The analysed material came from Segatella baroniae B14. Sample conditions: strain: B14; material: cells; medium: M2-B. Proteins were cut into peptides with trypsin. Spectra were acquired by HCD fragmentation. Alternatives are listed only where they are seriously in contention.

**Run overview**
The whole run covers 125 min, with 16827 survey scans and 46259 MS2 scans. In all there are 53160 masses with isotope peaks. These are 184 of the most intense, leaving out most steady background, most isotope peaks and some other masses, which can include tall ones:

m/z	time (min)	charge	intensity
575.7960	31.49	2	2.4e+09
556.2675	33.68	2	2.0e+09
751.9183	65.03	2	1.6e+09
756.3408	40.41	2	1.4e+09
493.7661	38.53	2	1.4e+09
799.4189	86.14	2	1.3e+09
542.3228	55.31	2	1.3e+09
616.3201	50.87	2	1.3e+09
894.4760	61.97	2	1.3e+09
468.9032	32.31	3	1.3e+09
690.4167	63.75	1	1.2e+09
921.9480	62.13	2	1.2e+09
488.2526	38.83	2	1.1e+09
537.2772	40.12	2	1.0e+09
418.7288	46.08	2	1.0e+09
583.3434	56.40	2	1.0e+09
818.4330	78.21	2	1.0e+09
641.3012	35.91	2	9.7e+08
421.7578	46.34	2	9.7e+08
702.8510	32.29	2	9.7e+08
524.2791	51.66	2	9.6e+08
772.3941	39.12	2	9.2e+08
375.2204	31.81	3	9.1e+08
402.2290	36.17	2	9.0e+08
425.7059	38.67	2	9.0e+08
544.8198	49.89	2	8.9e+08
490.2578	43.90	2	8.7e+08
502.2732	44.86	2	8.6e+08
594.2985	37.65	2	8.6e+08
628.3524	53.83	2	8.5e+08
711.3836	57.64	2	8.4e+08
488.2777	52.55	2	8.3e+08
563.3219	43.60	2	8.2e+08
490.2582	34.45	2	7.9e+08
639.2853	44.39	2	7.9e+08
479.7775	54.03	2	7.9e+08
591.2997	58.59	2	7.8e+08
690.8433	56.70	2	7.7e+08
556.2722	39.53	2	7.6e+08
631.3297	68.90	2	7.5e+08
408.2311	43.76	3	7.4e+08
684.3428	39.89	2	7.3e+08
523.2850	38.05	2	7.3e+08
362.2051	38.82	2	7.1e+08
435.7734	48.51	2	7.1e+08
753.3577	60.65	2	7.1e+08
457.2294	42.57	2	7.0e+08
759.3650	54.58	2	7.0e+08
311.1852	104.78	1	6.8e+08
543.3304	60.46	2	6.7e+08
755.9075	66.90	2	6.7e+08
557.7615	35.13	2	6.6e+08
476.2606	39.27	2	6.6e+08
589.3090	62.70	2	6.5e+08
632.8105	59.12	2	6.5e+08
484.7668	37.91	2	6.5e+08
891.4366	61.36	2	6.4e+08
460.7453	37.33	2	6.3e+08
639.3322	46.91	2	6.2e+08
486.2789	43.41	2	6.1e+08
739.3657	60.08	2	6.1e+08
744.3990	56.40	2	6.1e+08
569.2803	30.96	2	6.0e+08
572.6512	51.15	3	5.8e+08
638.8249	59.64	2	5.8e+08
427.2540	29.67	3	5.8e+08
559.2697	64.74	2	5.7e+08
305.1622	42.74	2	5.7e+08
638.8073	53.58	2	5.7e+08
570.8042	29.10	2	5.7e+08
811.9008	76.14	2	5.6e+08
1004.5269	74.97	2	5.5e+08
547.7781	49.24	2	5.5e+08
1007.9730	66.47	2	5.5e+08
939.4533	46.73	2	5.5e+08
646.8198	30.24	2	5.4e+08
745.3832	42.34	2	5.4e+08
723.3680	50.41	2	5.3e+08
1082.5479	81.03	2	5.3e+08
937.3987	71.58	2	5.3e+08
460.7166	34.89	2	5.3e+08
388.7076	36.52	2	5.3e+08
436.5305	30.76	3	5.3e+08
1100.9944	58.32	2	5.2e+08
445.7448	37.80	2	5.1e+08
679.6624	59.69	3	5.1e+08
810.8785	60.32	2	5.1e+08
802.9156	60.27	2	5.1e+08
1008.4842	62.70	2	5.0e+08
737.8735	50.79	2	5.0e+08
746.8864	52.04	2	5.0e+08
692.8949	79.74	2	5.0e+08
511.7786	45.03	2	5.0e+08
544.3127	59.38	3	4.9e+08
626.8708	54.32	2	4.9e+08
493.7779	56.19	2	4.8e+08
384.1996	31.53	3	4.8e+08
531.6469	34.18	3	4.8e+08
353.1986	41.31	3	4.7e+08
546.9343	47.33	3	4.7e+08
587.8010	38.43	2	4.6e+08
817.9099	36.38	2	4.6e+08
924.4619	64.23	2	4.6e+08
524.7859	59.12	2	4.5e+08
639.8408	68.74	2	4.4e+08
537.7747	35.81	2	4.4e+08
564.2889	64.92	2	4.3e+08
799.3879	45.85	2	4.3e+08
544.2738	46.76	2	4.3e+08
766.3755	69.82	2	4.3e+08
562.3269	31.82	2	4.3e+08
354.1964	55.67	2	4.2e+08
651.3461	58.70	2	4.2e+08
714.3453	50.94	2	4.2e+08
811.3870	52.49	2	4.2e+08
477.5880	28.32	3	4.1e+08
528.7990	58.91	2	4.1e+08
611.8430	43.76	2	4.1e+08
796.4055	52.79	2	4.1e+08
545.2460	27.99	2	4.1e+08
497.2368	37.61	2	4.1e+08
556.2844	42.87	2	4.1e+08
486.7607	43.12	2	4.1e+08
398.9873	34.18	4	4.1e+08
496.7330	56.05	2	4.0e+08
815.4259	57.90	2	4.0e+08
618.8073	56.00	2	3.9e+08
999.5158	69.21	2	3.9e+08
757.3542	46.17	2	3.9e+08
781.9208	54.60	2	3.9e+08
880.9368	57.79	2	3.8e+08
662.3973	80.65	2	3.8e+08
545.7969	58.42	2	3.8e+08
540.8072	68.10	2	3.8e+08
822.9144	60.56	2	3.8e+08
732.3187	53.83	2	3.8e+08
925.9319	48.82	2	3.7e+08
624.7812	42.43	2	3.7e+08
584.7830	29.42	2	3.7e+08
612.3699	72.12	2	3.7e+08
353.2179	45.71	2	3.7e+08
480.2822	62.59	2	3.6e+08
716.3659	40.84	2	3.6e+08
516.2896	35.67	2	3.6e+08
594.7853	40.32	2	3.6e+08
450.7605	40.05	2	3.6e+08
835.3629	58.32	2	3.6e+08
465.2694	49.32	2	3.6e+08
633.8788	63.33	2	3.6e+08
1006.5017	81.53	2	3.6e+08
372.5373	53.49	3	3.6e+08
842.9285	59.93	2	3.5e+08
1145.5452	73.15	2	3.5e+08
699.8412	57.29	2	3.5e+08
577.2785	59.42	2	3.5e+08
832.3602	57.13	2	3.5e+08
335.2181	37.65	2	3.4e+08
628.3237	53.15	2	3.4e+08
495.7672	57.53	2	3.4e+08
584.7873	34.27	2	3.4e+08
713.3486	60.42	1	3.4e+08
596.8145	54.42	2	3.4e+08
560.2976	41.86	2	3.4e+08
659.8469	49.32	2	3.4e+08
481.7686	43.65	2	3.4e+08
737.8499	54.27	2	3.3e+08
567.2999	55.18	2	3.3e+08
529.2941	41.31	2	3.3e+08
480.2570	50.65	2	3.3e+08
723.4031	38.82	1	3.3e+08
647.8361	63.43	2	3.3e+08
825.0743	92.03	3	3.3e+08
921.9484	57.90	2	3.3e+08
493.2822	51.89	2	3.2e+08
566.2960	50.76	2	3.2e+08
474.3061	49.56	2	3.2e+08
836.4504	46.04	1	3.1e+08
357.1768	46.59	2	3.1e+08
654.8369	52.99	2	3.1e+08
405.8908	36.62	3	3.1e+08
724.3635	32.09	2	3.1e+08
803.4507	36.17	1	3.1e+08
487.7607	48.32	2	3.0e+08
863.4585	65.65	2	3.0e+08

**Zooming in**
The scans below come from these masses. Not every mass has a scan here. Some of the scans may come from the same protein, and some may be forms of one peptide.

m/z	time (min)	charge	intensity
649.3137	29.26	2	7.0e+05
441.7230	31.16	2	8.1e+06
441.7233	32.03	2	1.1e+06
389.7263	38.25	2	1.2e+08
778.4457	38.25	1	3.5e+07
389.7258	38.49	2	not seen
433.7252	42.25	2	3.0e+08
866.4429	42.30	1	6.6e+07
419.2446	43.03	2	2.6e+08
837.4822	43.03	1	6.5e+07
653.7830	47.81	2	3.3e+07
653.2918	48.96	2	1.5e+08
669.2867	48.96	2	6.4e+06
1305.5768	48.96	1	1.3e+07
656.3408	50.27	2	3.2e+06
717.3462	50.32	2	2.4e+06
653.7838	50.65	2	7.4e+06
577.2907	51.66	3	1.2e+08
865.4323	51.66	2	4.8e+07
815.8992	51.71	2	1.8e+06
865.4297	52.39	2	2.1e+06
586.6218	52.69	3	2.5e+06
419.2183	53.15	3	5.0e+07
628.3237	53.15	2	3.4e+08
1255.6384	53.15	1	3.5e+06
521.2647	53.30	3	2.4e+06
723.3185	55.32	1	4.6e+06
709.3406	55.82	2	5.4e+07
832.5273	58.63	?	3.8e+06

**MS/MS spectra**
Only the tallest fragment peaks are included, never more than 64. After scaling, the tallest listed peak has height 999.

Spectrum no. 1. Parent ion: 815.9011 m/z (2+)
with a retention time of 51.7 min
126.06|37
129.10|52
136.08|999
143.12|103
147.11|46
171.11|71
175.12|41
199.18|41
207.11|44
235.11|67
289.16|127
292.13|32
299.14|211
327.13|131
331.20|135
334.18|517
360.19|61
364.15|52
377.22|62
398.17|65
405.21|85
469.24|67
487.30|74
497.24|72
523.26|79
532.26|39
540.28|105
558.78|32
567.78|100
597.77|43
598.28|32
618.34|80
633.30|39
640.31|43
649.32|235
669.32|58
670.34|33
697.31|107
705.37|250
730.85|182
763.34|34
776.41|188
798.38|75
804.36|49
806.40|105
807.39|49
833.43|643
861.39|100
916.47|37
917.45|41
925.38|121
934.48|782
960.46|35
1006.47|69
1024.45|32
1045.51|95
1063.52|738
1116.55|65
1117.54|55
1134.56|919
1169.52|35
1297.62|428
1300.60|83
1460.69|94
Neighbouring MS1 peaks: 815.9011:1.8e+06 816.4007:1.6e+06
Peak labels: 129.10 -> y1-H2O+; 136.08 -> immonium Y; 143.12 -> a2+; 147.11 -> y1+; 171.11 -> b2+; 207.11 -> int(YA-CO); 235.11 -> int(YA); 299.14 -> int(YY-CO); 327.13 -> int(YY); 331.20 -> y3+; 334.18 -> b3+; 364.15 -> int(YAE); 398.17 -> int(YYA); 469.24 -> a4+; 487.30 -> y4+; 497.24 -> b4+; 523.26 -> y10-H2O++; 532.26 -> y10++; 558.78 -> y11-H2O++; 567.78 -> y11++; 618.34 -> y5+; 640.31 -> y12-H2O++; 649.32 -> y12++; 705.37 -> y6+; 730.85 -> y13++; 776.41 -> y7+; 807.39 -> p-NH3++; 833.43 -> y8+; 916.47 -> y9-H2O+; 917.45 -> y9-NH3+; 934.48 -> y9+; 1045.51 -> y10-H2O+; 1063.52 -> y10+; 1116.55 -> y11-H2O+; 1117.54 -> y11-NH3+; 1134.56 -> y11+; 1297.62 -> y12+; 1300.60 -> b12+; 1460.69 -> y13+
Ranked matches:
1) GLYYAETGASMRPSK, probability 99%

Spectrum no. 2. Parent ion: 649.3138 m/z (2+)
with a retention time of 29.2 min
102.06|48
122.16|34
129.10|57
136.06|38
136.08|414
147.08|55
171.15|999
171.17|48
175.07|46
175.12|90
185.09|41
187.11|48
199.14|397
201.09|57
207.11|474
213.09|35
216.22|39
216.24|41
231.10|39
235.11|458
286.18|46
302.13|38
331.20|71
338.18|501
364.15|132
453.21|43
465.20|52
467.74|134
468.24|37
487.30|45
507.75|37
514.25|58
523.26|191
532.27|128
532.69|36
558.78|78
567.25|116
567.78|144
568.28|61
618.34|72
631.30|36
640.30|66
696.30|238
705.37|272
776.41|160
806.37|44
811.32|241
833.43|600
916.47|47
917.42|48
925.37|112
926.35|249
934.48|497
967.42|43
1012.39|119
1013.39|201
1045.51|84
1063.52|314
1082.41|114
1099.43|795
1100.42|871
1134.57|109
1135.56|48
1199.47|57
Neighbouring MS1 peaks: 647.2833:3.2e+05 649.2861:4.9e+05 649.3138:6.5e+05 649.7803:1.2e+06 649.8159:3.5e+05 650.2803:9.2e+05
Relative to scan 1, this peptide measures about 333.17 Da lighter. The peaks in common include that scan's y6+, y7+, y8+, y9+, y10+, y10++, y11+ and y11++. Shifted by that mass: scan 1's b12+ to 967.42 (b9+ here).
Peak labels: 102.06 -> immonium E; 129.10 -> y1-H2O+; 136.08 -> immonium Y; 185.09 -> int(PS); 201.09 -> int(AE); 207.11 -> a2+; 213.09 -> int(ET-H2O); 231.10 -> int(ET); 235.11 -> b2+; 302.13 -> int(AET); 331.20 -> y3+; 364.15 -> b3+; 465.20 -> b4+; 467.74 -> y9++; 487.30 -> y4+; 523.26 -> y10-H2O++; 532.27 -> y10++; 558.78 -> y11-H2O++; 567.25 -> b11-H2O++; 567.78 -> y11++; 618.34 -> y5+; 640.30 -> p-H2O++; 705.37 -> y6+; 776.41 -> y7+; 811.32 -> b8+; 833.43 -> y8+; 916.47 -> y9-H2O+; 934.48 -> y9+; 967.42 -> b9+; 1045.51 -> y10-H2O+; 1063.52 -> y10+; 1134.57 -> y11+
Ranked matches:
1) YAETGASMRPSK, probability 99%

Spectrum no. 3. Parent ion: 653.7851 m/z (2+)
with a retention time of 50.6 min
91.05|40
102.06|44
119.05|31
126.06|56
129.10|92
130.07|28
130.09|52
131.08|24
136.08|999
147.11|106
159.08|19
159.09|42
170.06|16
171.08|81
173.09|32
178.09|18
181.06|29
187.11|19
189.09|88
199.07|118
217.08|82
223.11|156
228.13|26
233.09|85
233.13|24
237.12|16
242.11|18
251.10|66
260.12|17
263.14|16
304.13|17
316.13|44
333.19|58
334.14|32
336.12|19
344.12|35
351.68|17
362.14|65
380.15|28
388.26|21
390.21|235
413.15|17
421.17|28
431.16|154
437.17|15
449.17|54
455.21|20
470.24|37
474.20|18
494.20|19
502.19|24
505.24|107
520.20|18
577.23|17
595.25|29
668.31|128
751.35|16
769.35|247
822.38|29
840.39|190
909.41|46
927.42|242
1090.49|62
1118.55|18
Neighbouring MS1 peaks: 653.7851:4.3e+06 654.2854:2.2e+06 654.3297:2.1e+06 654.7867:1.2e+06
Peak labels: 102.06 -> a1+; 129.10 -> y1-H2O+; 130.09 -> y1-NH3+; 131.08 -> int(SA-CO); 136.08 -> immonium Y; 147.11 -> y1+; 159.08 -> int(SA); 159.09 -> immonium W; 173.09 -> int(AT); 189.09 -> a2+; 199.07 -> b2-H2O+; 217.08 -> b2+; 223.11 -> int(SY-CO); 233.09 -> int(SY-H2O); 242.11 -> int(SAT-H2O); 251.10 -> int(SY); 260.12 -> int(SAT); 333.19 -> y2+; 336.12 -> int(YN[Deamidated]G); 362.14 -> b3-H2O+; 380.15 -> b3+; 390.21 -> y3+; 437.17 -> int(TYN[Deamidated]G); 449.17 -> b4-H2O+; 455.21 -> y8-H2O++; 505.24 -> y4+; 520.20 -> b5-H2O+; 668.31 -> y5+; 751.35 -> y6-H2O+; 769.35 -> y6+; 822.38 -> y7-H2O+; 840.39 -> y7+; 909.41 -> y8-H2O+; 927.42 -> y8+; 1090.49 -> y9+
Ranked matches:
1) ESYSATYN[Deamidated]GWK, probability 99%

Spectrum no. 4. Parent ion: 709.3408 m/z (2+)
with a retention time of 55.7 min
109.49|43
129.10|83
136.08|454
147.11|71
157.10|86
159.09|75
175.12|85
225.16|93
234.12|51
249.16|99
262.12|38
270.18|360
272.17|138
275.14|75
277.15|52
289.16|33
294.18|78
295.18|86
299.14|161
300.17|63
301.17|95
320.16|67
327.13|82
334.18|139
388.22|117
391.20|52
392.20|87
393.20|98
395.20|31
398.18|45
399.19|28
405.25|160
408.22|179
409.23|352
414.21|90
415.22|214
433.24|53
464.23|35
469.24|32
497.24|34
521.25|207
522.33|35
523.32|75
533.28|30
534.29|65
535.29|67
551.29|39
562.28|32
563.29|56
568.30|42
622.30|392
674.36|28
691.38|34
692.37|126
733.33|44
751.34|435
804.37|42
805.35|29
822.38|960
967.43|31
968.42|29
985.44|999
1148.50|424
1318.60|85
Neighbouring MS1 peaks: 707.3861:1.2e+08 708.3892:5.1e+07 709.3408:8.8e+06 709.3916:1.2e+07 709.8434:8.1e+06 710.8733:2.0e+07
Peak labels: 129.10 -> a2+; 136.08 -> immonium Y; 157.10 -> b2+; 175.12 -> y1+; 249.16 -> int(LY-CO); 270.18 -> b3+; 277.15 -> int(LY); 299.14 -> int(YY-CO); 327.13 -> int(YY); 334.18 -> int(GLY); 405.25 -> a4+; 433.24 -> b4+; 464.23 -> y4+; 497.24 -> int(GLYY); 521.25 -> y5+; 622.30 -> y6+; 733.33 -> y7-H2O+; 751.34 -> y7+; 804.37 -> y8-H2O+; 805.35 -> y8-NH3+; 822.38 -> y8+; 967.43 -> y9-H2O+; 968.42 -> y9-NH3+; 985.44 -> y9+; 1148.50 -> y10+; 1318.60 -> y12+
Ranked matches:
1) VGLYYAETGASMR, probability 99%

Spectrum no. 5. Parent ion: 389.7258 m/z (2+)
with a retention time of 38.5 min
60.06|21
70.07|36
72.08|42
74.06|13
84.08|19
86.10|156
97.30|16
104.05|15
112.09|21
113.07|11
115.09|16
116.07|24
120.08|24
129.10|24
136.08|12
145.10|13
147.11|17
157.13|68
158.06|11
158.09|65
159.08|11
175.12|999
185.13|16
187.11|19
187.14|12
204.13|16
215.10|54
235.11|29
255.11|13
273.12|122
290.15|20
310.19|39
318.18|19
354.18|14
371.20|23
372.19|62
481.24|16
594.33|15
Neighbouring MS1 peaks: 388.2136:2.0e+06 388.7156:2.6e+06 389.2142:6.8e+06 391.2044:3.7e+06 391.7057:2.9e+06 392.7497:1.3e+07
Peak labels: 84.08 -> immonium K-NH3; 86.10 -> immonium L/I; 129.10 -> y1-H2O+; 136.08 -> immonium Y; 147.11 -> y1+; 157.13 -> a2+; 185.13 -> b2+; 187.11 -> y2-NH3+; 204.13 -> y2+; 318.18 -> y3+; 481.24 -> y4+; 594.33 -> y5+
Ranked matches:
1) ALIYNGK, probability 98%

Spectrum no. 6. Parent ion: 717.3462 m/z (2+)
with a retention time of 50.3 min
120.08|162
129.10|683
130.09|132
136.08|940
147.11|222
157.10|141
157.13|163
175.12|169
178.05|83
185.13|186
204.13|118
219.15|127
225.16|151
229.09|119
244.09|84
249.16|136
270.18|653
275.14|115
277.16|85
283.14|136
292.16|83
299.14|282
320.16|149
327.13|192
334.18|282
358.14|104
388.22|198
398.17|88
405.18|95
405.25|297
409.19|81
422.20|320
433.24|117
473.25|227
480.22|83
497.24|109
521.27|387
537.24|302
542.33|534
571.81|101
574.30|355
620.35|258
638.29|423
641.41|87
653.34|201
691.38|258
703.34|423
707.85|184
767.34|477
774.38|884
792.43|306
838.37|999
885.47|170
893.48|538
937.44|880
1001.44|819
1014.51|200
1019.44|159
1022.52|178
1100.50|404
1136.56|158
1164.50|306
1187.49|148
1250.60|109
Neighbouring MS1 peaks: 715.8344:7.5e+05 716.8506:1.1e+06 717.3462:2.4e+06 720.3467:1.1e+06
Against scan 4, this peptide measures about 16.01 Da heavier. Shared peaks include that scan's b2+, b3+, b4+ and y1+. Shifted by that mass: scan 4's y5+ to 537.24, y6+ to 638.29, y7+ to 767.34, y8+ to 838.37, y9+ to 1001.44.
Peak labels: 129.10 -> a2+; 136.08 -> immonium Y; 157.10 -> b2+; 175.12 -> y1+; 270.18 -> b3+; 334.18 -> int(GLY); 398.17 -> int(YYA); 405.25 -> a4+; 409.19 -> y3+; 433.24 -> b4+; 473.25 -> y5-CH4SO+; 480.22 -> y4+; 497.24 -> int(GLYY); 537.24 -> y5+; 574.30 -> y6-CH4SO+; 638.29 -> y6+; 703.34 -> y7-CH4SO+; 767.34 -> y7+; 774.38 -> y8-CH4SO+; 838.37 -> y8+; 937.44 -> y9-CH4SO+; 1001.44 -> y9+; 1100.50 -> y10-CH4SO+; 1164.50 -> y10+
Ranked matches:
1) VGLYYAETGASM[Oxidation]R, probability 90%

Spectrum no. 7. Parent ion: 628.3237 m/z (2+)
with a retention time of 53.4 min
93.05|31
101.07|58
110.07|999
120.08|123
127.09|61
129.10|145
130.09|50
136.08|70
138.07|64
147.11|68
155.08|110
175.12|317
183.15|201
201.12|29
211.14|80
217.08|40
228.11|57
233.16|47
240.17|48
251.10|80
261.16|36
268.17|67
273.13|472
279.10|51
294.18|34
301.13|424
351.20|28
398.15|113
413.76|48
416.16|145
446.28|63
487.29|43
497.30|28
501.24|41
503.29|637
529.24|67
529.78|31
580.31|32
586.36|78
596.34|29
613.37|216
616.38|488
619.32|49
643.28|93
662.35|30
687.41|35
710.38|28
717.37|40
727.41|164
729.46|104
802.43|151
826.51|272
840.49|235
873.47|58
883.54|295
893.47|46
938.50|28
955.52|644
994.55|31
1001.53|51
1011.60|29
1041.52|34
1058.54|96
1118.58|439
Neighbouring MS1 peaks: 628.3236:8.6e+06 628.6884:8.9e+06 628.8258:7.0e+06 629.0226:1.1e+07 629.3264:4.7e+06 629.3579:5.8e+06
Peak labels: 110.07 -> immonium H; 136.08 -> immonium Y; 175.12 -> y1+; 183.15 -> int(PI-CO); 211.14 -> int(PI); 251.10 -> int(YD-CO); 273.13 -> a2+; 279.10 -> int(YD); 301.13 -> b2+; 398.15 -> b3-H2O+; 416.16 -> b3+; 501.24 -> a4+; 529.24 -> b4+; 596.34 -> y5-NH3+; 613.37 -> y5+; 619.32 -> p-H2O++; 643.28 -> b5+; 710.38 -> y6-NH3+; 727.41 -> y6+; 840.49 -> y7+; 938.50 -> y8-NH3+; 955.52 -> y8+; 1118.58 -> y9+
Ranked matches:
1) HYDINPIIDR, probability 99%

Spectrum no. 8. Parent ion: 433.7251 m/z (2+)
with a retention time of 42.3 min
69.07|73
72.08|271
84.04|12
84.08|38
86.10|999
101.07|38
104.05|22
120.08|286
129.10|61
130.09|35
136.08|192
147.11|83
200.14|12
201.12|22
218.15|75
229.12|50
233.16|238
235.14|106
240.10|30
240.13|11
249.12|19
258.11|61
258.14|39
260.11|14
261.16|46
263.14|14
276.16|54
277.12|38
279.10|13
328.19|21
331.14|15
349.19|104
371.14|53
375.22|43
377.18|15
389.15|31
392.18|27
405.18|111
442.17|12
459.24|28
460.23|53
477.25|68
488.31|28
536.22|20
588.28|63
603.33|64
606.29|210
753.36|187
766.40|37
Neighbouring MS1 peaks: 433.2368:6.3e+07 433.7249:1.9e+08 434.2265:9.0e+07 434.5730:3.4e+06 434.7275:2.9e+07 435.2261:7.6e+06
Peak labels: 84.04 -> immonium E-H2O; 84.08 -> immonium K-NH3; 86.10 -> immonium L/I; 101.07 -> immonium Q; 104.05 -> immonium M; 120.08 -> immonium F; 129.10 -> y1-H2O+; 130.09 -> y1-NH3+; 147.11 -> y1+; 200.14 -> y2-H2O+; 201.12 -> y2-NH3+; 218.15 -> y2+; 233.16 -> a2+; 240.10 -> int(EQ-H2O); 249.12 -> int(FE-CO); 258.11 -> int(EQ); 260.11 -> int(QM); 261.16 -> b2+; 277.12 -> int(FE); 331.14 -> int(QMA); 349.19 -> y3+; 371.14 -> int(EQM-H2O); 377.18 -> y6++; 389.15 -> int(EQM); 405.18 -> int(FEQ); 459.24 -> y4-H2O+; 460.23 -> y4-NH3+; 477.25 -> y4+; 536.22 -> int(FEQM); 588.28 -> y5-H2O+; 606.29 -> y5+; 753.36 -> y6+
Ranked matches:
1) IFEQMAK, probability 99%
Apparently also in the isolation window: VYDIVEK, 2+, precursor 433.24. Ions: 263.14 -> b2+; 276.16 -> y2+; 375.22 -> y3+; 488.31 -> y4+; 603.33 -> y5+; 766.40 -> y6+

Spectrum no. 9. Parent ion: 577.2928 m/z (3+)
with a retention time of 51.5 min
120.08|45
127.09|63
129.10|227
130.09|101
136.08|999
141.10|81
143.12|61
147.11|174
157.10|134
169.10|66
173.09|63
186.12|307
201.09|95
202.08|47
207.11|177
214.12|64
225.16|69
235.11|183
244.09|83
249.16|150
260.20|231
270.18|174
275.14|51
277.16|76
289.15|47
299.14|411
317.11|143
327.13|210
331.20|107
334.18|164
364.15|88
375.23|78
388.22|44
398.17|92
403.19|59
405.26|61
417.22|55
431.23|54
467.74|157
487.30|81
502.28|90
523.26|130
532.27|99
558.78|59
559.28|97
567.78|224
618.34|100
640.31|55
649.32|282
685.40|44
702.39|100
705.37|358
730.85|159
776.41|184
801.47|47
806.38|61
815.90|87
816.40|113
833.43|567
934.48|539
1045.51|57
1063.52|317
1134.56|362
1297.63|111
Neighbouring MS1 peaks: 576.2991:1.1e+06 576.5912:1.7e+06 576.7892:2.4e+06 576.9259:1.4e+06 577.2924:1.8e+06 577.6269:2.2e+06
Against scan 1, the neutral mass is about 99.07 Da heavier. Recurring here: scan 1's y9+, y10+, y10++, y11+, y11++, y12+, y12++ and y13++. Moved by the same mass: that scan's b2+ to 270.18 (b3+ here).
Peak labels: 129.10 -> a2+; 130.09 -> y1-NH3+; 136.08 -> immonium Y; 147.11 -> y1+; 157.10 -> b2+; 173.09 -> int(AE-CO); 201.09 -> int(AE); 207.11 -> int(YA-CO); 235.11 -> int(YA); 249.16 -> int(LY-CO); 270.18 -> b3+; 277.16 -> int(LY); 299.14 -> int(YY-CO); 327.13 -> int(YY); 331.20 -> y3+; 334.18 -> int(GLY); 364.15 -> int(YAE); 398.17 -> int(YYA); 417.22 -> y8++; 467.74 -> y9++; 487.30 -> y4+; 523.26 -> y10-H2O++; 532.27 -> y10++; 558.78 -> y11-H2O++; 559.28 -> y11-NH3++; 567.78 -> y11++; 618.34 -> y5+; 640.31 -> y12-H2O++; 649.32 -> y12++; 705.37 -> y6+; 730.85 -> y13++; 776.41 -> y7+; 815.90 -> y15++; 816.40 -> y8-NH3+; 833.43 -> y8+; 934.48 -> y9+; 1045.51 -> y10-H2O+; 1063.52 -> y10+; 1134.56 -> y11+; 1297.63 -> y12+
Ranked matches:
1) VGLYYAETGASMRPSK, probability 99%

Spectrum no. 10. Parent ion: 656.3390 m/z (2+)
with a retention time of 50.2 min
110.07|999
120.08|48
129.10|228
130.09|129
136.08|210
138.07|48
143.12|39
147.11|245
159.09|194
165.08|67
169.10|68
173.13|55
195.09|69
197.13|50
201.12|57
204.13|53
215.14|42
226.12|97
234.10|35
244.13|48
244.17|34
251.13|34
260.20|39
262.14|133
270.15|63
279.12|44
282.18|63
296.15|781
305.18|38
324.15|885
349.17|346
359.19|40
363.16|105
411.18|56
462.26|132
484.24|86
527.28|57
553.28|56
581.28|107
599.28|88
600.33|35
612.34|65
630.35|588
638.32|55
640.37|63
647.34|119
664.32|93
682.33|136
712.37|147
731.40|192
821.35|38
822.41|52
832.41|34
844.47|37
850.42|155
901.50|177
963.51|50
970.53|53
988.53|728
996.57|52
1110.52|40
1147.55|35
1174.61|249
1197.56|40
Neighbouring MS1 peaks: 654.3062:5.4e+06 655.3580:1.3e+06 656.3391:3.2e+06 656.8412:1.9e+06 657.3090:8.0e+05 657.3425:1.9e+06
Peak labels: 110.07 -> immonium H; 129.10 -> y1-H2O+; 130.09 -> y1-NH3+; 147.11 -> y1+; 159.09 -> immonium W; 169.10 -> int(PA); 173.13 -> int(IS-CO); 197.13 -> int(IT-H2O); 201.12 -> int(IS); 215.14 -> int(IT); 244.13 -> y2-H2O+; 262.14 -> y2+; 270.15 -> int(TPA); 282.18 -> int(PAI); 296.15 -> a2+; 324.15 -> b2+; 349.17 -> y3+; 359.19 -> int(SGIT); 411.18 -> b3+; 462.26 -> y4+; 484.24 -> int(PAISD); 581.28 -> b5+; 612.34 -> y6-H2O+; 630.35 -> y6+; 647.34 -> p-H2O++; 664.32 -> b6-H2O+; 682.33 -> b6+; 731.40 -> y7+; 832.41 -> b8-H2O+; 844.47 -> y8+; 850.42 -> b8+; 901.50 -> y9+; 963.51 -> b9+; 988.53 -> y10+; 1147.55 -> b11-H2O+; 1174.61 -> y11+
Ranked matches:
1) HWSGITPAISDK, probability 99%

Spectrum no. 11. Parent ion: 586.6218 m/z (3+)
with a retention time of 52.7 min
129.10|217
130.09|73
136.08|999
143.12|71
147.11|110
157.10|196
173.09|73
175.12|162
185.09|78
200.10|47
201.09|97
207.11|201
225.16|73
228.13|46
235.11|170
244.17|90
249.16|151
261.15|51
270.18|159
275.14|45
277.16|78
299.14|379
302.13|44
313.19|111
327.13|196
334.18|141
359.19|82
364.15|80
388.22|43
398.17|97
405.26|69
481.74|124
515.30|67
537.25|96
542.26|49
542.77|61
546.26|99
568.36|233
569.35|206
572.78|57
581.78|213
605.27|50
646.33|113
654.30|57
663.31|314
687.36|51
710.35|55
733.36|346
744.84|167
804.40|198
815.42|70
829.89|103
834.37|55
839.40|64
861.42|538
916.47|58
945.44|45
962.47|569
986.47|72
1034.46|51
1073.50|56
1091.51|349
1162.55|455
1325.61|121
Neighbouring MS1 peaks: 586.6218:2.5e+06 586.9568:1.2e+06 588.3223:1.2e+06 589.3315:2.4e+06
Compared with scan 9, the neutral mass is about 27.99 Da heavier. The peaks in common include that scan's b2+, b3+ and y1+. Shifted by that mass: that scan's y3+ to 359.19, y4+ to 515.30, y5+ to 646.33, y6+ to 733.36, y7+ to 804.40.
Peak labels: 129.10 -> a2+; 130.09 -> y1-NH3+; 136.08 -> immonium Y; 147.11 -> y1+; 157.10 -> b2+; 173.09 -> int(AE-CO); 201.09 -> int(AE); 207.11 -> int(YA-CO); 235.11 -> int(YA); 249.16 -> int(LY-CO); 270.18 -> b3+; 277.16 -> int(LY); 299.14 -> int(YY-CO); 302.13 -> int(AET); 327.13 -> int(YY); 334.18 -> int(GLY); 359.19 -> y3+; 364.15 -> int(YAE); 398.17 -> int(YYA); 481.74 -> y9++; 515.30 -> y4+; 537.25 -> y10-H2O++; 546.26 -> y10++; 572.78 -> y11-H2O++; 581.78 -> y11++; 646.33 -> y5+; 654.30 -> y12-H2O++; 663.31 -> y12++; 733.36 -> y6+; 744.84 -> y13++; 804.40 -> y7+; 829.89 -> y15++; 861.42 -> y8+; 945.44 -> y9-NH3+; 962.47 -> y9+; 1073.50 -> y10-H2O+; 1091.51 -> y10+; 1162.55 -> y11+; 1325.61 -> y12+
Ranked matches:
1) VGLYYAETGASMRPS[Formyl]K, probability 85%
2) another sequence or form, probability 15%

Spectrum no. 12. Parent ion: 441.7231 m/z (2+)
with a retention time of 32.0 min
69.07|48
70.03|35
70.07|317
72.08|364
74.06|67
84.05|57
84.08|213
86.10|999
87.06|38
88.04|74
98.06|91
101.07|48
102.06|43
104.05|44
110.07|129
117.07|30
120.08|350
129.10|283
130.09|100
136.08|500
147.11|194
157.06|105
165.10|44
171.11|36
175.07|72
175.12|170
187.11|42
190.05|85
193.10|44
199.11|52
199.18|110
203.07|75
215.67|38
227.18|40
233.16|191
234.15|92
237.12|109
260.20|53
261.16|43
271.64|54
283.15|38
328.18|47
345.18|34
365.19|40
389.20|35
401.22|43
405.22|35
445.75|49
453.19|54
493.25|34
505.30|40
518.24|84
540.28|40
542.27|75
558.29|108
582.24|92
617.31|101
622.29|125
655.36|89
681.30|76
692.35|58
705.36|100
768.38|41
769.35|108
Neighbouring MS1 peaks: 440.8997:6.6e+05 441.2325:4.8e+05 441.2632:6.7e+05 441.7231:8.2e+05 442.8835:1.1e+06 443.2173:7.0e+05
Against scan 8, the neutral mass is about 16.00 Da heavier. Shared peaks include scan 8's b2+ and y1+. Moved by the same mass: that scan's y3+ to 365.19, y4+ to 493.25, y5+ to 622.29, y6+ to 769.35.
Peak labels: 84.05 -> immonium E-H2O; 84.08 -> immonium K-NH3; 86.10 -> immonium L/I; 101.07 -> immonium Q; 102.06 -> immonium E; 104.05 -> immonium M; 120.08 -> immonium F; 129.10 -> y1-H2O+; 130.09 -> y1-NH3+; 147.11 -> y1+; 233.16 -> a2+; 261.16 -> b2+; 365.19 -> y3+; 493.25 -> y4+; 558.29 -> y5-CH4SO+; 622.29 -> y5+; 705.36 -> y6-CH4SO+; 769.35 -> y6+
Ranked matches:
1) IFEQM[Oxidation]AK, probability 99%

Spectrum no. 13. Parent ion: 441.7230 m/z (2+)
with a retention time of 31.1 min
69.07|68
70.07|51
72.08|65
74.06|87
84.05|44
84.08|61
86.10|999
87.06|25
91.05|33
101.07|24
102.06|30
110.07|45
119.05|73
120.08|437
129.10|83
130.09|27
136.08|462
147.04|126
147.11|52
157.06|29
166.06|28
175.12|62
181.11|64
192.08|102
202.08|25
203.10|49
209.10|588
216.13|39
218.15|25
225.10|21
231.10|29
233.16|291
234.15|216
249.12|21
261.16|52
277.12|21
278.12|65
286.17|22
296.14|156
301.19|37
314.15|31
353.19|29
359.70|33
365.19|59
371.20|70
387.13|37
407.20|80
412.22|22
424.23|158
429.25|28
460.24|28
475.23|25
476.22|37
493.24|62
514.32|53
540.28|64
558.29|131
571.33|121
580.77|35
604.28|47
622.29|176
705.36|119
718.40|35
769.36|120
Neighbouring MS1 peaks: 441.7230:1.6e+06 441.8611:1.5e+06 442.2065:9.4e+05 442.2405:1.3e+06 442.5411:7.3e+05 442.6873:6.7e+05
Same precursor as scan 12. Recurring here: that scan's b2+, y1+, y3+, y4+, y5+ and y6+.
Peak labels: 84.05 -> immonium E-H2O; 84.08 -> immonium K-NH3; 86.10 -> immonium L/I; 101.07 -> immonium Q; 102.06 -> immonium E; 120.08 -> immonium F; 129.10 -> y1-H2O+; 130.09 -> y1-NH3+; 147.11 -> y1+; 218.15 -> y2+; 233.16 -> a2+; 261.16 -> b2+; 301.19 -> y3-CH4SO+; 365.19 -> y3+; 429.25 -> y4-CH4SO+; 475.23 -> y4-H2O+; 476.22 -> y4-NH3+; 493.24 -> y4+; 558.29 -> y5-CH4SO+; 604.28 -> y5-H2O+; 622.29 -> y5+; 705.36 -> y6-CH4SO+; 769.36 -> y6+
Ranked matches:
1) IFEQM[Oxidation]AK, probability 99%

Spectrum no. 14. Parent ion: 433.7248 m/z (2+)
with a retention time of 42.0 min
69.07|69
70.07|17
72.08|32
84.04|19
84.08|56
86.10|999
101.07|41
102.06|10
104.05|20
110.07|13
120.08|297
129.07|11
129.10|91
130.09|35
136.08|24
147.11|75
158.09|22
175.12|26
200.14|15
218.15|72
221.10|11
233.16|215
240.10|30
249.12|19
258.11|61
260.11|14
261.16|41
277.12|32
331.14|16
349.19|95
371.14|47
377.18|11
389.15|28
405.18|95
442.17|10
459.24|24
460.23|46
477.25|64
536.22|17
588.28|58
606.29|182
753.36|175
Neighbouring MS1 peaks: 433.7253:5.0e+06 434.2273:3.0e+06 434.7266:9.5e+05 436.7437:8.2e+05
The same precursor as scan 8 and at about the same time. The peaks in common include scan 8's b2+, y1+, y2+, y3+, y4+, y5+, y6+ and y6++.
Peak labels: 84.04 -> immonium E-H2O; 84.08 -> immonium K-NH3; 86.10 -> immonium L/I; 101.07 -> immonium Q; 102.06 -> immonium E; 104.05 -> immonium M; 120.08 -> immonium F; 129.10 -> y1-H2O+; 130.09 -> y1-NH3+; 147.11 -> y1+; 200.14 -> y2-H2O+; 218.15 -> y2+; 233.16 -> a2+; 240.10 -> int(EQ-H2O); 249.12 -> int(FE-CO); 258.11 -> int(EQ); 260.11 -> int(QM); 261.16 -> b2+; 277.12 -> int(FE); 331.14 -> int(QMA); 349.19 -> y3+; 371.14 -> int(EQM-H2O); 377.18 -> y6++; 389.15 -> int(EQM); 405.18 -> int(FEQ); 459.24 -> y4-H2O+; 460.23 -> y4-NH3+; 477.25 -> y4+; 536.22 -> int(FEQM); 588.28 -> y5-H2O+; 606.29 -> y5+; 753.36 -> y6+
Ranked matches:
1) IFEQMAK, probability 99%

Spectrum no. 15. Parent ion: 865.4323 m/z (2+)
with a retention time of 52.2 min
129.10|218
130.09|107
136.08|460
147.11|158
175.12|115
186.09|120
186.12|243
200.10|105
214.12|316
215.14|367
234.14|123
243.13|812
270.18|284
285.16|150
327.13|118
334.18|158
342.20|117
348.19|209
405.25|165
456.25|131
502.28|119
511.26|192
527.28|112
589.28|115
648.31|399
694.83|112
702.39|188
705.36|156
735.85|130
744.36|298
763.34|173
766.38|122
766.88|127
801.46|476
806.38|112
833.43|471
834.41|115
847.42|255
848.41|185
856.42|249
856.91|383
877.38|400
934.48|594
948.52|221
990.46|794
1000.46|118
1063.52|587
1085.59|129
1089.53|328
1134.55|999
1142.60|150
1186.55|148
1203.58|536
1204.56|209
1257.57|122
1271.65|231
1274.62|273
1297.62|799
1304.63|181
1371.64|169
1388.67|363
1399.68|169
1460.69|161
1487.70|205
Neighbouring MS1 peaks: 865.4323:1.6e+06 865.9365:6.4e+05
Same neutral mass as scan 9, in a different charge state. The peaks in common include that scan's b3+, y1+, y6+, y8+, y9+, y10+, y11+ and y12+.
Peak labels: 129.10 -> a2+; 130.09 -> y1-NH3+; 136.08 -> immonium Y; 147.11 -> y1+; 234.14 -> y2+; 270.18 -> b3+; 334.18 -> int(GLY); 511.26 -> int(LYYA); 705.36 -> y6+; 833.43 -> y8+; 856.42 -> p-H2O++; 856.91 -> p-NH3++; 934.48 -> y9+; 1063.52 -> y10+; 1134.55 -> y11+; 1297.62 -> y12+; 1399.68 -> b13+; 1460.69 -> y13+
Ranked matches:
1) VGLYYAETGASMRPSK, probability 99%

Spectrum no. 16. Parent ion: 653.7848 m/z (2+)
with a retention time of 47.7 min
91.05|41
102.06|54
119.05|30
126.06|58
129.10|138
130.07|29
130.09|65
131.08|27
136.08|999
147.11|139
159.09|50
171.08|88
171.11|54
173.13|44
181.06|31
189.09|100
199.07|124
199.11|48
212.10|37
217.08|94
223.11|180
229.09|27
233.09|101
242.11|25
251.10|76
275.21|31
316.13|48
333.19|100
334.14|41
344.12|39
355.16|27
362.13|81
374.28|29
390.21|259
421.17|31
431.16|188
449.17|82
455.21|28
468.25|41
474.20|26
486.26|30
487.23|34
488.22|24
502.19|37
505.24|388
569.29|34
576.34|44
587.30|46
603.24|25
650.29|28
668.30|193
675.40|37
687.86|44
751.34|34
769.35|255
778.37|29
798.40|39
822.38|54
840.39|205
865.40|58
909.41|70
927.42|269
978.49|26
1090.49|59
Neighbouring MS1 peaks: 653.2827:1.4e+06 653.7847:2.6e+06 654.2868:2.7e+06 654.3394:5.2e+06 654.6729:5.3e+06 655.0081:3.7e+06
The same precursor as scan 3, but 3 min earlier. The peaks in common include that scan's y2+, y3+, y4+, y5+, y6+, y7+, y8+ and y9+.
Peak labels: 102.06 -> a1+; 129.10 -> y1-H2O+; 130.09 -> y1-NH3+; 136.08 -> immonium Y; 147.11 -> y1+; 159.09 -> immonium W; 189.09 -> a2+; 199.07 -> b2-H2O+; 217.08 -> b2+; 223.11 -> int(SY-CO); 233.09 -> int(SY-H2O); 251.10 -> int(SY); 333.19 -> y2+; 362.13 -> b3-H2O+; 390.21 -> y3+; 449.17 -> b4-H2O+; 455.21 -> y8-H2O++; 487.23 -> y4-H2O+; 488.22 -> y4-NH3+; 505.24 -> y4+; 668.30 -> y5+; 751.34 -> y6-H2O+; 769.35 -> y6+; 822.38 -> y7-H2O+; 840.39 -> y7+; 909.41 -> y8-H2O+; 927.42 -> y8+; 1090.49 -> y9+
Ranked matches:
1) ESYSATYN[Deamidated]GWK, probability 99%

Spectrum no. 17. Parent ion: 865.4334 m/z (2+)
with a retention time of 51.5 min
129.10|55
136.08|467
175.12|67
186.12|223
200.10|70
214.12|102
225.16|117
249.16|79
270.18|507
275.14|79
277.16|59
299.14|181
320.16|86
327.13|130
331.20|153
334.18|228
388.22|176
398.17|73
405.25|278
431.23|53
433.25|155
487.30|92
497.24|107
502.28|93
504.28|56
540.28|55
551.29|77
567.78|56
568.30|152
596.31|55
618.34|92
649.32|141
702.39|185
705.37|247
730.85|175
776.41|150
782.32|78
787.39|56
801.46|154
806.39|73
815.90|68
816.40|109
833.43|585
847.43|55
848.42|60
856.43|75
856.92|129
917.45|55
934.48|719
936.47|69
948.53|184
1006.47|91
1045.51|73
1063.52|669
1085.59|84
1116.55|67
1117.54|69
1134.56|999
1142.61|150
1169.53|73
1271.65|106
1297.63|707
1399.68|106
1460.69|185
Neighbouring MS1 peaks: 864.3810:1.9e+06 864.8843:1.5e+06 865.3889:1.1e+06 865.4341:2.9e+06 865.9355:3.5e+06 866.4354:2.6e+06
The same precursor as scan 15. The peaks in common include scan 15's b3+, y6+, y8+, y9+, y10+, y11+, y12+ and y13+.
Peak labels: 129.10 -> a2+; 136.08 -> immonium Y; 249.16 -> int(LY-CO); 270.18 -> b3+; 277.16 -> int(LY); 299.14 -> int(YY-CO); 327.13 -> int(YY); 331.20 -> y3+; 334.18 -> int(GLY); 398.17 -> int(YYA); 405.25 -> a4+; 433.25 -> b4+; 487.30 -> y4+; 497.24 -> int(GLYY); 567.78 -> y11++; 596.31 -> b5+; 618.34 -> y5+; 649.32 -> y12++; 705.37 -> y6+; 730.85 -> y13++; 776.41 -> y7+; 787.39 -> y14++; 815.90 -> y15++; 816.40 -> y8-NH3+; 833.43 -> y8+; 856.43 -> p-H2O++; 856.92 -> p-NH3++; 917.45 -> y9-NH3+; 934.48 -> y9+; 1045.51 -> y10-H2O+; 1063.52 -> y10+; 1116.55 -> y11-H2O+; 1117.54 -> y11-NH3+; 1134.56 -> y11+; 1297.63 -> y12+; 1460.69 -> y13+
Ranked matches:
1) VGLYYAETGASMRPSK, probability 99%

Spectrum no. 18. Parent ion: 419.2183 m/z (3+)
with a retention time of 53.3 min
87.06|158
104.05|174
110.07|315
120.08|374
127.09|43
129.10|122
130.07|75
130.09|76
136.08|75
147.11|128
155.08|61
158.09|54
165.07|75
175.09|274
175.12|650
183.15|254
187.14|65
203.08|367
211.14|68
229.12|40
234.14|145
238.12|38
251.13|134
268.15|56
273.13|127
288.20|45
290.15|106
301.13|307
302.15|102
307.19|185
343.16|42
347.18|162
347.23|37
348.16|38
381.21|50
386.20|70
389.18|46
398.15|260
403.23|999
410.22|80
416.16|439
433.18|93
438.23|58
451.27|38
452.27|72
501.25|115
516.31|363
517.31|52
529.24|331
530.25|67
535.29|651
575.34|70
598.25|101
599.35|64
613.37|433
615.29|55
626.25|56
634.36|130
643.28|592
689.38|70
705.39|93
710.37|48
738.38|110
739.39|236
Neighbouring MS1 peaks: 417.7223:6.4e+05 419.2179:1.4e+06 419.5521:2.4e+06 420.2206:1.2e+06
Same neutral mass as scan 7, at another charge and at about the same time. The peaks in common include that scan's b2+, b3+, b4+, b5+, y1+ and y5+.
Peak labels: 87.06 -> immonium N; 110.07 -> immonium H; 136.08 -> immonium Y; 158.09 -> y1-NH3+; 175.12 -> y1+; 183.15 -> int(PI-CO); 211.14 -> int(PI); 229.12 -> int(DI); 273.13 -> a2+; 290.15 -> y2+; 301.13 -> b2+; 307.19 -> y5++; 343.16 -> int(DIN); 386.20 -> y3-NH3+; 398.15 -> b3-H2O+; 403.23 -> y3+; 416.16 -> b3+; 501.25 -> a4+; 516.31 -> y4+; 529.24 -> b4+; 613.37 -> y5+; 615.29 -> a5+; 626.25 -> b5-NH3+; 643.28 -> b5+
Ranked matches:
1) HYDINPIIDR, probability 99%
Apparently also in the isolation window: MAVPGFSK, 2+, precursor 418.72. Ions: 147.11 -> y1+; 203.08 -> b2+; 234.14 -> y2+; 302.15 -> b3+; 381.21 -> y3+; 438.23 -> y4+; 535.29 -> y5+; 634.36 -> y6+; 705.39 -> y7+

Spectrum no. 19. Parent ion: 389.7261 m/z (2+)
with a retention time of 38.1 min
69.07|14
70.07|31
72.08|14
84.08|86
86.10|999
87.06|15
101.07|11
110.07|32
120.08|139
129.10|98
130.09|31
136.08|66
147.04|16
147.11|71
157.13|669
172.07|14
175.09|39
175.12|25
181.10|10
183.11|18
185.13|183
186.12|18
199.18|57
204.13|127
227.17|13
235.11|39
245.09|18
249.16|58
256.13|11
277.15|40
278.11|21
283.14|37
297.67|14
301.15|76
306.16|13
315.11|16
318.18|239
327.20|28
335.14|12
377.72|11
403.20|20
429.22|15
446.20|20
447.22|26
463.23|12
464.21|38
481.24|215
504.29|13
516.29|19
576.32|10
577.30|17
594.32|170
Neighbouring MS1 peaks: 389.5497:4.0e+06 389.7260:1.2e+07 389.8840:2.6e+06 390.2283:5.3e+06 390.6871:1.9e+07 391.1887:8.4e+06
The same precursor as scan 5 and at about the same time. Recurring here: scan 5's b2+, y1+, y2+, y3+, y4+ and y5+.
Peak labels: 84.08 -> immonium K-NH3; 86.10 -> immonium L/I; 87.06 -> immonium N; 129.10 -> y1-H2O+; 130.09 -> y1-NH3+; 136.08 -> immonium Y; 147.11 -> y1+; 157.13 -> a2+; 172.07 -> int(NG); 185.13 -> b2+; 186.12 -> y2-H2O+; 199.18 -> int(LI-CO); 204.13 -> y2+; 227.17 -> int(LI); 249.16 -> int(IY-CO); 277.15 -> int(IY); 278.11 -> int(YN); 297.67 -> y5++; 301.15 -> y3-NH3+; 318.18 -> y3+; 335.14 -> int(YNG); 463.23 -> y4-H2O+; 464.21 -> y4-NH3+; 481.24 -> y4+; 577.30 -> y5-NH3+; 594.32 -> y5+
Ranked matches:
1) ALIYNGK, probability 99%

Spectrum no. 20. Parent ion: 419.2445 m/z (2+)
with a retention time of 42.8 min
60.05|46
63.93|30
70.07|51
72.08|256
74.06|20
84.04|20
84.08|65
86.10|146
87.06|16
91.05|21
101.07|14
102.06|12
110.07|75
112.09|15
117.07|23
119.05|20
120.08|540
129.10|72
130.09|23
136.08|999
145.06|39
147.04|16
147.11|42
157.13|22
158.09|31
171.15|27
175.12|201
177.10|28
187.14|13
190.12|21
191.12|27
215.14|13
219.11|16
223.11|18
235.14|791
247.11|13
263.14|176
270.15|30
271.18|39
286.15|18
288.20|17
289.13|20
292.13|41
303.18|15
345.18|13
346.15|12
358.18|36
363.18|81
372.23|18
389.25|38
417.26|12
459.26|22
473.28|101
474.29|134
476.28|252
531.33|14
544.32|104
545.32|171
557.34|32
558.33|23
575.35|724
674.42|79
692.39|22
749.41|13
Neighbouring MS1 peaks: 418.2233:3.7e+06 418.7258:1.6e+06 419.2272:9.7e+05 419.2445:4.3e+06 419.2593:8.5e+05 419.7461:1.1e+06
Peak labels: 60.05 -> immonium S; 72.08 -> immonium V; 74.06 -> immonium T; 86.10 -> immonium L/I; 112.09 -> immonium R-NH3; 136.08 -> immonium Y; 158.09 -> y1-NH3+; 175.12 -> y1+; 187.14 -> int(TL-CO); 215.14 -> int(TL); 235.14 -> a2+; 263.14 -> b2+; 271.18 -> y2-NH3+; 288.20 -> y2+; 389.25 -> y3+; 459.26 -> y4-NH3+; 476.28 -> y4+; 557.34 -> y5-H2O+; 558.33 -> y5-NH3+; 575.35 -> y5+; 674.42 -> y6+
Ranked matches:
1) YVVSTLR, probability 99%

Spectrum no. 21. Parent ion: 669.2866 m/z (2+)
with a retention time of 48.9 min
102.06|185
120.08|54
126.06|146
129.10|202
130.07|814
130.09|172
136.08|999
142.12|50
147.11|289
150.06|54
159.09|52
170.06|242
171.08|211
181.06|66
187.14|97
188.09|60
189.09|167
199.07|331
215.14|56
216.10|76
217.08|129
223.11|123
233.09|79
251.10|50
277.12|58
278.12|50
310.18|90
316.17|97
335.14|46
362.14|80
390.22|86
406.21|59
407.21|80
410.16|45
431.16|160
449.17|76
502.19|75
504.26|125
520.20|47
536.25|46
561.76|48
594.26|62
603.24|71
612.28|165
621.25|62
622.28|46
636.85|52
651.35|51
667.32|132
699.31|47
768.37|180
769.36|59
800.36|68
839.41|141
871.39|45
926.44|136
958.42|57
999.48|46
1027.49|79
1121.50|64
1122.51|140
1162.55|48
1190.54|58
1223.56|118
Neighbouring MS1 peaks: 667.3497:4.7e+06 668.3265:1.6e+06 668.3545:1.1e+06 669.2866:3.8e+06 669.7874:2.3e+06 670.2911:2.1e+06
Peak labels: none made
Ranked matches: unknown

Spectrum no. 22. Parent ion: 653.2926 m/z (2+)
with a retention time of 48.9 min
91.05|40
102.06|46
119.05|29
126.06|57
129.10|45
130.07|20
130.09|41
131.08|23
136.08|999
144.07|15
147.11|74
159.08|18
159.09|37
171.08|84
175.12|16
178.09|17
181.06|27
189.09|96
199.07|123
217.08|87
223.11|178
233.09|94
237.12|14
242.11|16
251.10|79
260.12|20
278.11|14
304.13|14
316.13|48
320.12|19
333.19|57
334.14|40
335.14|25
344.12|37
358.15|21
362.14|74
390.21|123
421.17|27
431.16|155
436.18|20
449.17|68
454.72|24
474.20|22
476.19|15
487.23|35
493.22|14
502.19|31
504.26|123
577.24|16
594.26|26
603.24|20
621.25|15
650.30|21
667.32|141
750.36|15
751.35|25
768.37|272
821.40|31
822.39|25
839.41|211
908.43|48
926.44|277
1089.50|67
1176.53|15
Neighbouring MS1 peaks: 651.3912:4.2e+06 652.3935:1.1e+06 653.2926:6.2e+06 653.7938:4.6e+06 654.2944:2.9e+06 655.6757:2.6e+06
Relative to scan 16, this peptide measures about 0.98 Da lighter. Shared peaks include scan 16's b2+, y1+, y2+ and y3+. Shifted by that mass: that scan's y4+ to 504.26, y5+ to 667.32, y6+ to 768.37, y7+ to 839.41, y8+ to 926.44.
Peak labels: 102.06 -> a1+; 129.10 -> y1-H2O+; 130.09 -> y1-NH3+; 131.08 -> int(SA-CO); 136.08 -> immonium Y; 147.11 -> y1+; 159.08 -> int(SA); 159.09 -> immonium W; 189.09 -> a2+; 199.07 -> b2-H2O+; 217.08 -> b2+; 223.11 -> int(SY-CO); 233.09 -> int(SY-H2O); 242.11 -> int(SAT-H2O); 251.10 -> int(SY); 260.12 -> int(SAT); 278.11 -> int(YN); 333.19 -> y2+; 335.14 -> int(YNG); 358.15 -> int(NGW); 362.14 -> b3-H2O+; 390.21 -> y3+; 436.18 -> int(TYNG); 449.17 -> b4-H2O+; 454.72 -> y8-H2O++; 487.23 -> y4-NH3+; 504.26 -> y4+; 621.25 -> b6-H2O+; 650.30 -> y5-NH3+; 667.32 -> y5+; 750.36 -> y6-H2O+; 751.35 -> y6-NH3+; 768.37 -> y6+; 821.40 -> y7-H2O+; 822.39 -> y7-NH3+; 839.41 -> y7+; 908.43 -> y8-H2O+; 926.44 -> y8+; 1089.50 -> y9+; 1176.53 -> y10+
Ranked matches:
1) ESYSATYNGWK, probability 99%

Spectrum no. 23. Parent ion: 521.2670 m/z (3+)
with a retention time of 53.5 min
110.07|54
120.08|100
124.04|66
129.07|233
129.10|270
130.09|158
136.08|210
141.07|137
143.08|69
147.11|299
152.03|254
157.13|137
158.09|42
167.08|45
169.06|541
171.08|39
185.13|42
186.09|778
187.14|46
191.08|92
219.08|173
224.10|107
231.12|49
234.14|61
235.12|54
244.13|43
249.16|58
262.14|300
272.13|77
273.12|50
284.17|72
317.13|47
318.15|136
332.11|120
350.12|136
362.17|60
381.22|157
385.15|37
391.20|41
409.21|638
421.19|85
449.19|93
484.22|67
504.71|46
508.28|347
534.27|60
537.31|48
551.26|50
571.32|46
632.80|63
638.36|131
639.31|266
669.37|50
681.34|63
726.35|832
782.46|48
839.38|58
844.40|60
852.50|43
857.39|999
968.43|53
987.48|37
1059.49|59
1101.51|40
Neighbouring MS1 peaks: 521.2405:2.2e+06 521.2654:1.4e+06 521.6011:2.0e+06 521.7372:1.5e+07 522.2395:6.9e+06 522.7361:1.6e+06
Against scan 19, the neutral mass is about 783.34 Da heavier. Recurring here: scan 19's b2+ and y1+. Moved by the same mass: that scan's y2+ to 987.48 (y8+ here), y3+ to 1101.51 (y9+ here).
Peak labels: 120.08 -> immonium F; 129.10 -> y1-H2O+; 130.09 -> y1-NH3+; 136.08 -> immonium Y; 147.11 -> y1+; 157.13 -> a2+; 185.13 -> b2+; 234.14 -> y2+; 551.26 -> y9++; 632.80 -> y10++; 987.48 -> y8+; 1101.51 -> y9+
Ranked matches:
1) ALIYNGKEFYESK, probability 90%
Apparently also in the isolation window: GQMSMVFDK, 2+, precursor 521.74. Ions: 186.09 -> b2+; 262.14 -> y2+; 317.13 -> b3+; 409.21 -> y3+; 508.28 -> y4+; 639.31 -> y5+; 726.35 -> y6+; 857.39 -> y7+

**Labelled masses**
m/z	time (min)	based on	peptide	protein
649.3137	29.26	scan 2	YAETGASMRPSK	2-dehydro-3-deoxygluconokinase (D8DWR0)
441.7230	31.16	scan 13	IFEQM[Oxidation]AK	2-dehydro-3-deoxygluconokinase (D8DWR0)
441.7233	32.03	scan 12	IFEQM[Oxidation]AK	2-dehydro-3-deoxygluconokinase (D8DWR0)
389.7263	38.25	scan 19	ALIYNGK	2-dehydro-3-deoxygluconokinase (D8DWR0)
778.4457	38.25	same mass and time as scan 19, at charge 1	ALIYNGK	2-dehydro-3-deoxygluconokinase (D8DWR0)
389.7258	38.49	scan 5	ALIYNGK	2-dehydro-3-deoxygluconokinase (D8DWR0)
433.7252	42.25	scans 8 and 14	IFEQMAK	2-dehydro-3-deoxygluconokinase (D8DWR0)
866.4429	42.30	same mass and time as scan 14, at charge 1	IFEQMAK	2-dehydro-3-deoxygluconokinase (D8DWR0)
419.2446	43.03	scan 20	YVVSTLR	2-dehydro-3-deoxygluconokinase (D8DWR0)
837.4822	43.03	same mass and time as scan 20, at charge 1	YVVSTLR	2-dehydro-3-deoxygluconokinase (D8DWR0)
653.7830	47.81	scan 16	ESYSATYN[Deamidated]GWK	2-dehydro-3-deoxygluconokinase (D8DWR0)
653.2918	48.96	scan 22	ESYSATYNGWK	2-dehydro-3-deoxygluconokinase (D8DWR0)
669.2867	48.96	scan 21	no label	-
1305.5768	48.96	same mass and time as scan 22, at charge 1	ESYSATYNGWK	2-dehydro-3-deoxygluconokinase (D8DWR0)
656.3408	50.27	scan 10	HWSGITPAISDK	2-dehydro-3-deoxygluconokinase (D8DWR0)
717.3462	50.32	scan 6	VGLYYAETGASM[Oxidation]R	2-dehydro-3-deoxygluconokinase (D8DWR0)
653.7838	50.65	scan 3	ESYSATYN[Deamidated]GWK	2-dehydro-3-deoxygluconokinase (D8DWR0)
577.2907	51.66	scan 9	VGLYYAETGASMRPSK	2-dehydro-3-deoxygluconokinase (D8DWR0)
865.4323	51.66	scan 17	VGLYYAETGASMRPSK	2-dehydro-3-deoxygluconokinase (D8DWR0)
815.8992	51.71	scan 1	GLYYAETGASMRPSK	2-dehydro-3-deoxygluconokinase (D8DWR0)
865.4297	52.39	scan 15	VGLYYAETGASMRPSK	2-dehydro-3-deoxygluconokinase (D8DWR0)
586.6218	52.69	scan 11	VGLYYAETGASMRPS[Formyl]K	2-dehydro-3-deoxygluconokinase (D8DWR0)
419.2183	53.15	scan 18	HYDINPIIDR	2-dehydro-3-deoxygluconokinase (D8DWR0)
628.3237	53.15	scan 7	HYDINPIIDR	2-dehydro-3-deoxygluconokinase (D8DWR0)
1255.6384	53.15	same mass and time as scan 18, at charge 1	HYDINPIIDR	2-dehydro-3-deoxygluconokinase (D8DWR0)
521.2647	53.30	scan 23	ALIYNGKEFYESK	2-dehydro-3-deoxygluconokinase (D8DWR0)
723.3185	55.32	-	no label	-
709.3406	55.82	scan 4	VGLYYAETGASMR	2-dehydro-3-deoxygluconokinase (D8DWR0)
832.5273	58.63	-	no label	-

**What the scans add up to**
- Scans 1, 2, 3, 4, 5, 6, 7, 8, 9, 10, 11, 12, 13, 14, 15, 16, 17, 18, 19, 20, 22 and 23: 11 peptides of 2-dehydro-3-deoxygluconokinase (PBR_1316, D8DWR0, Segatella baroniae). These scans cover residues 86-101, 132-143, 224-230 and 236-276 of its 340 residues.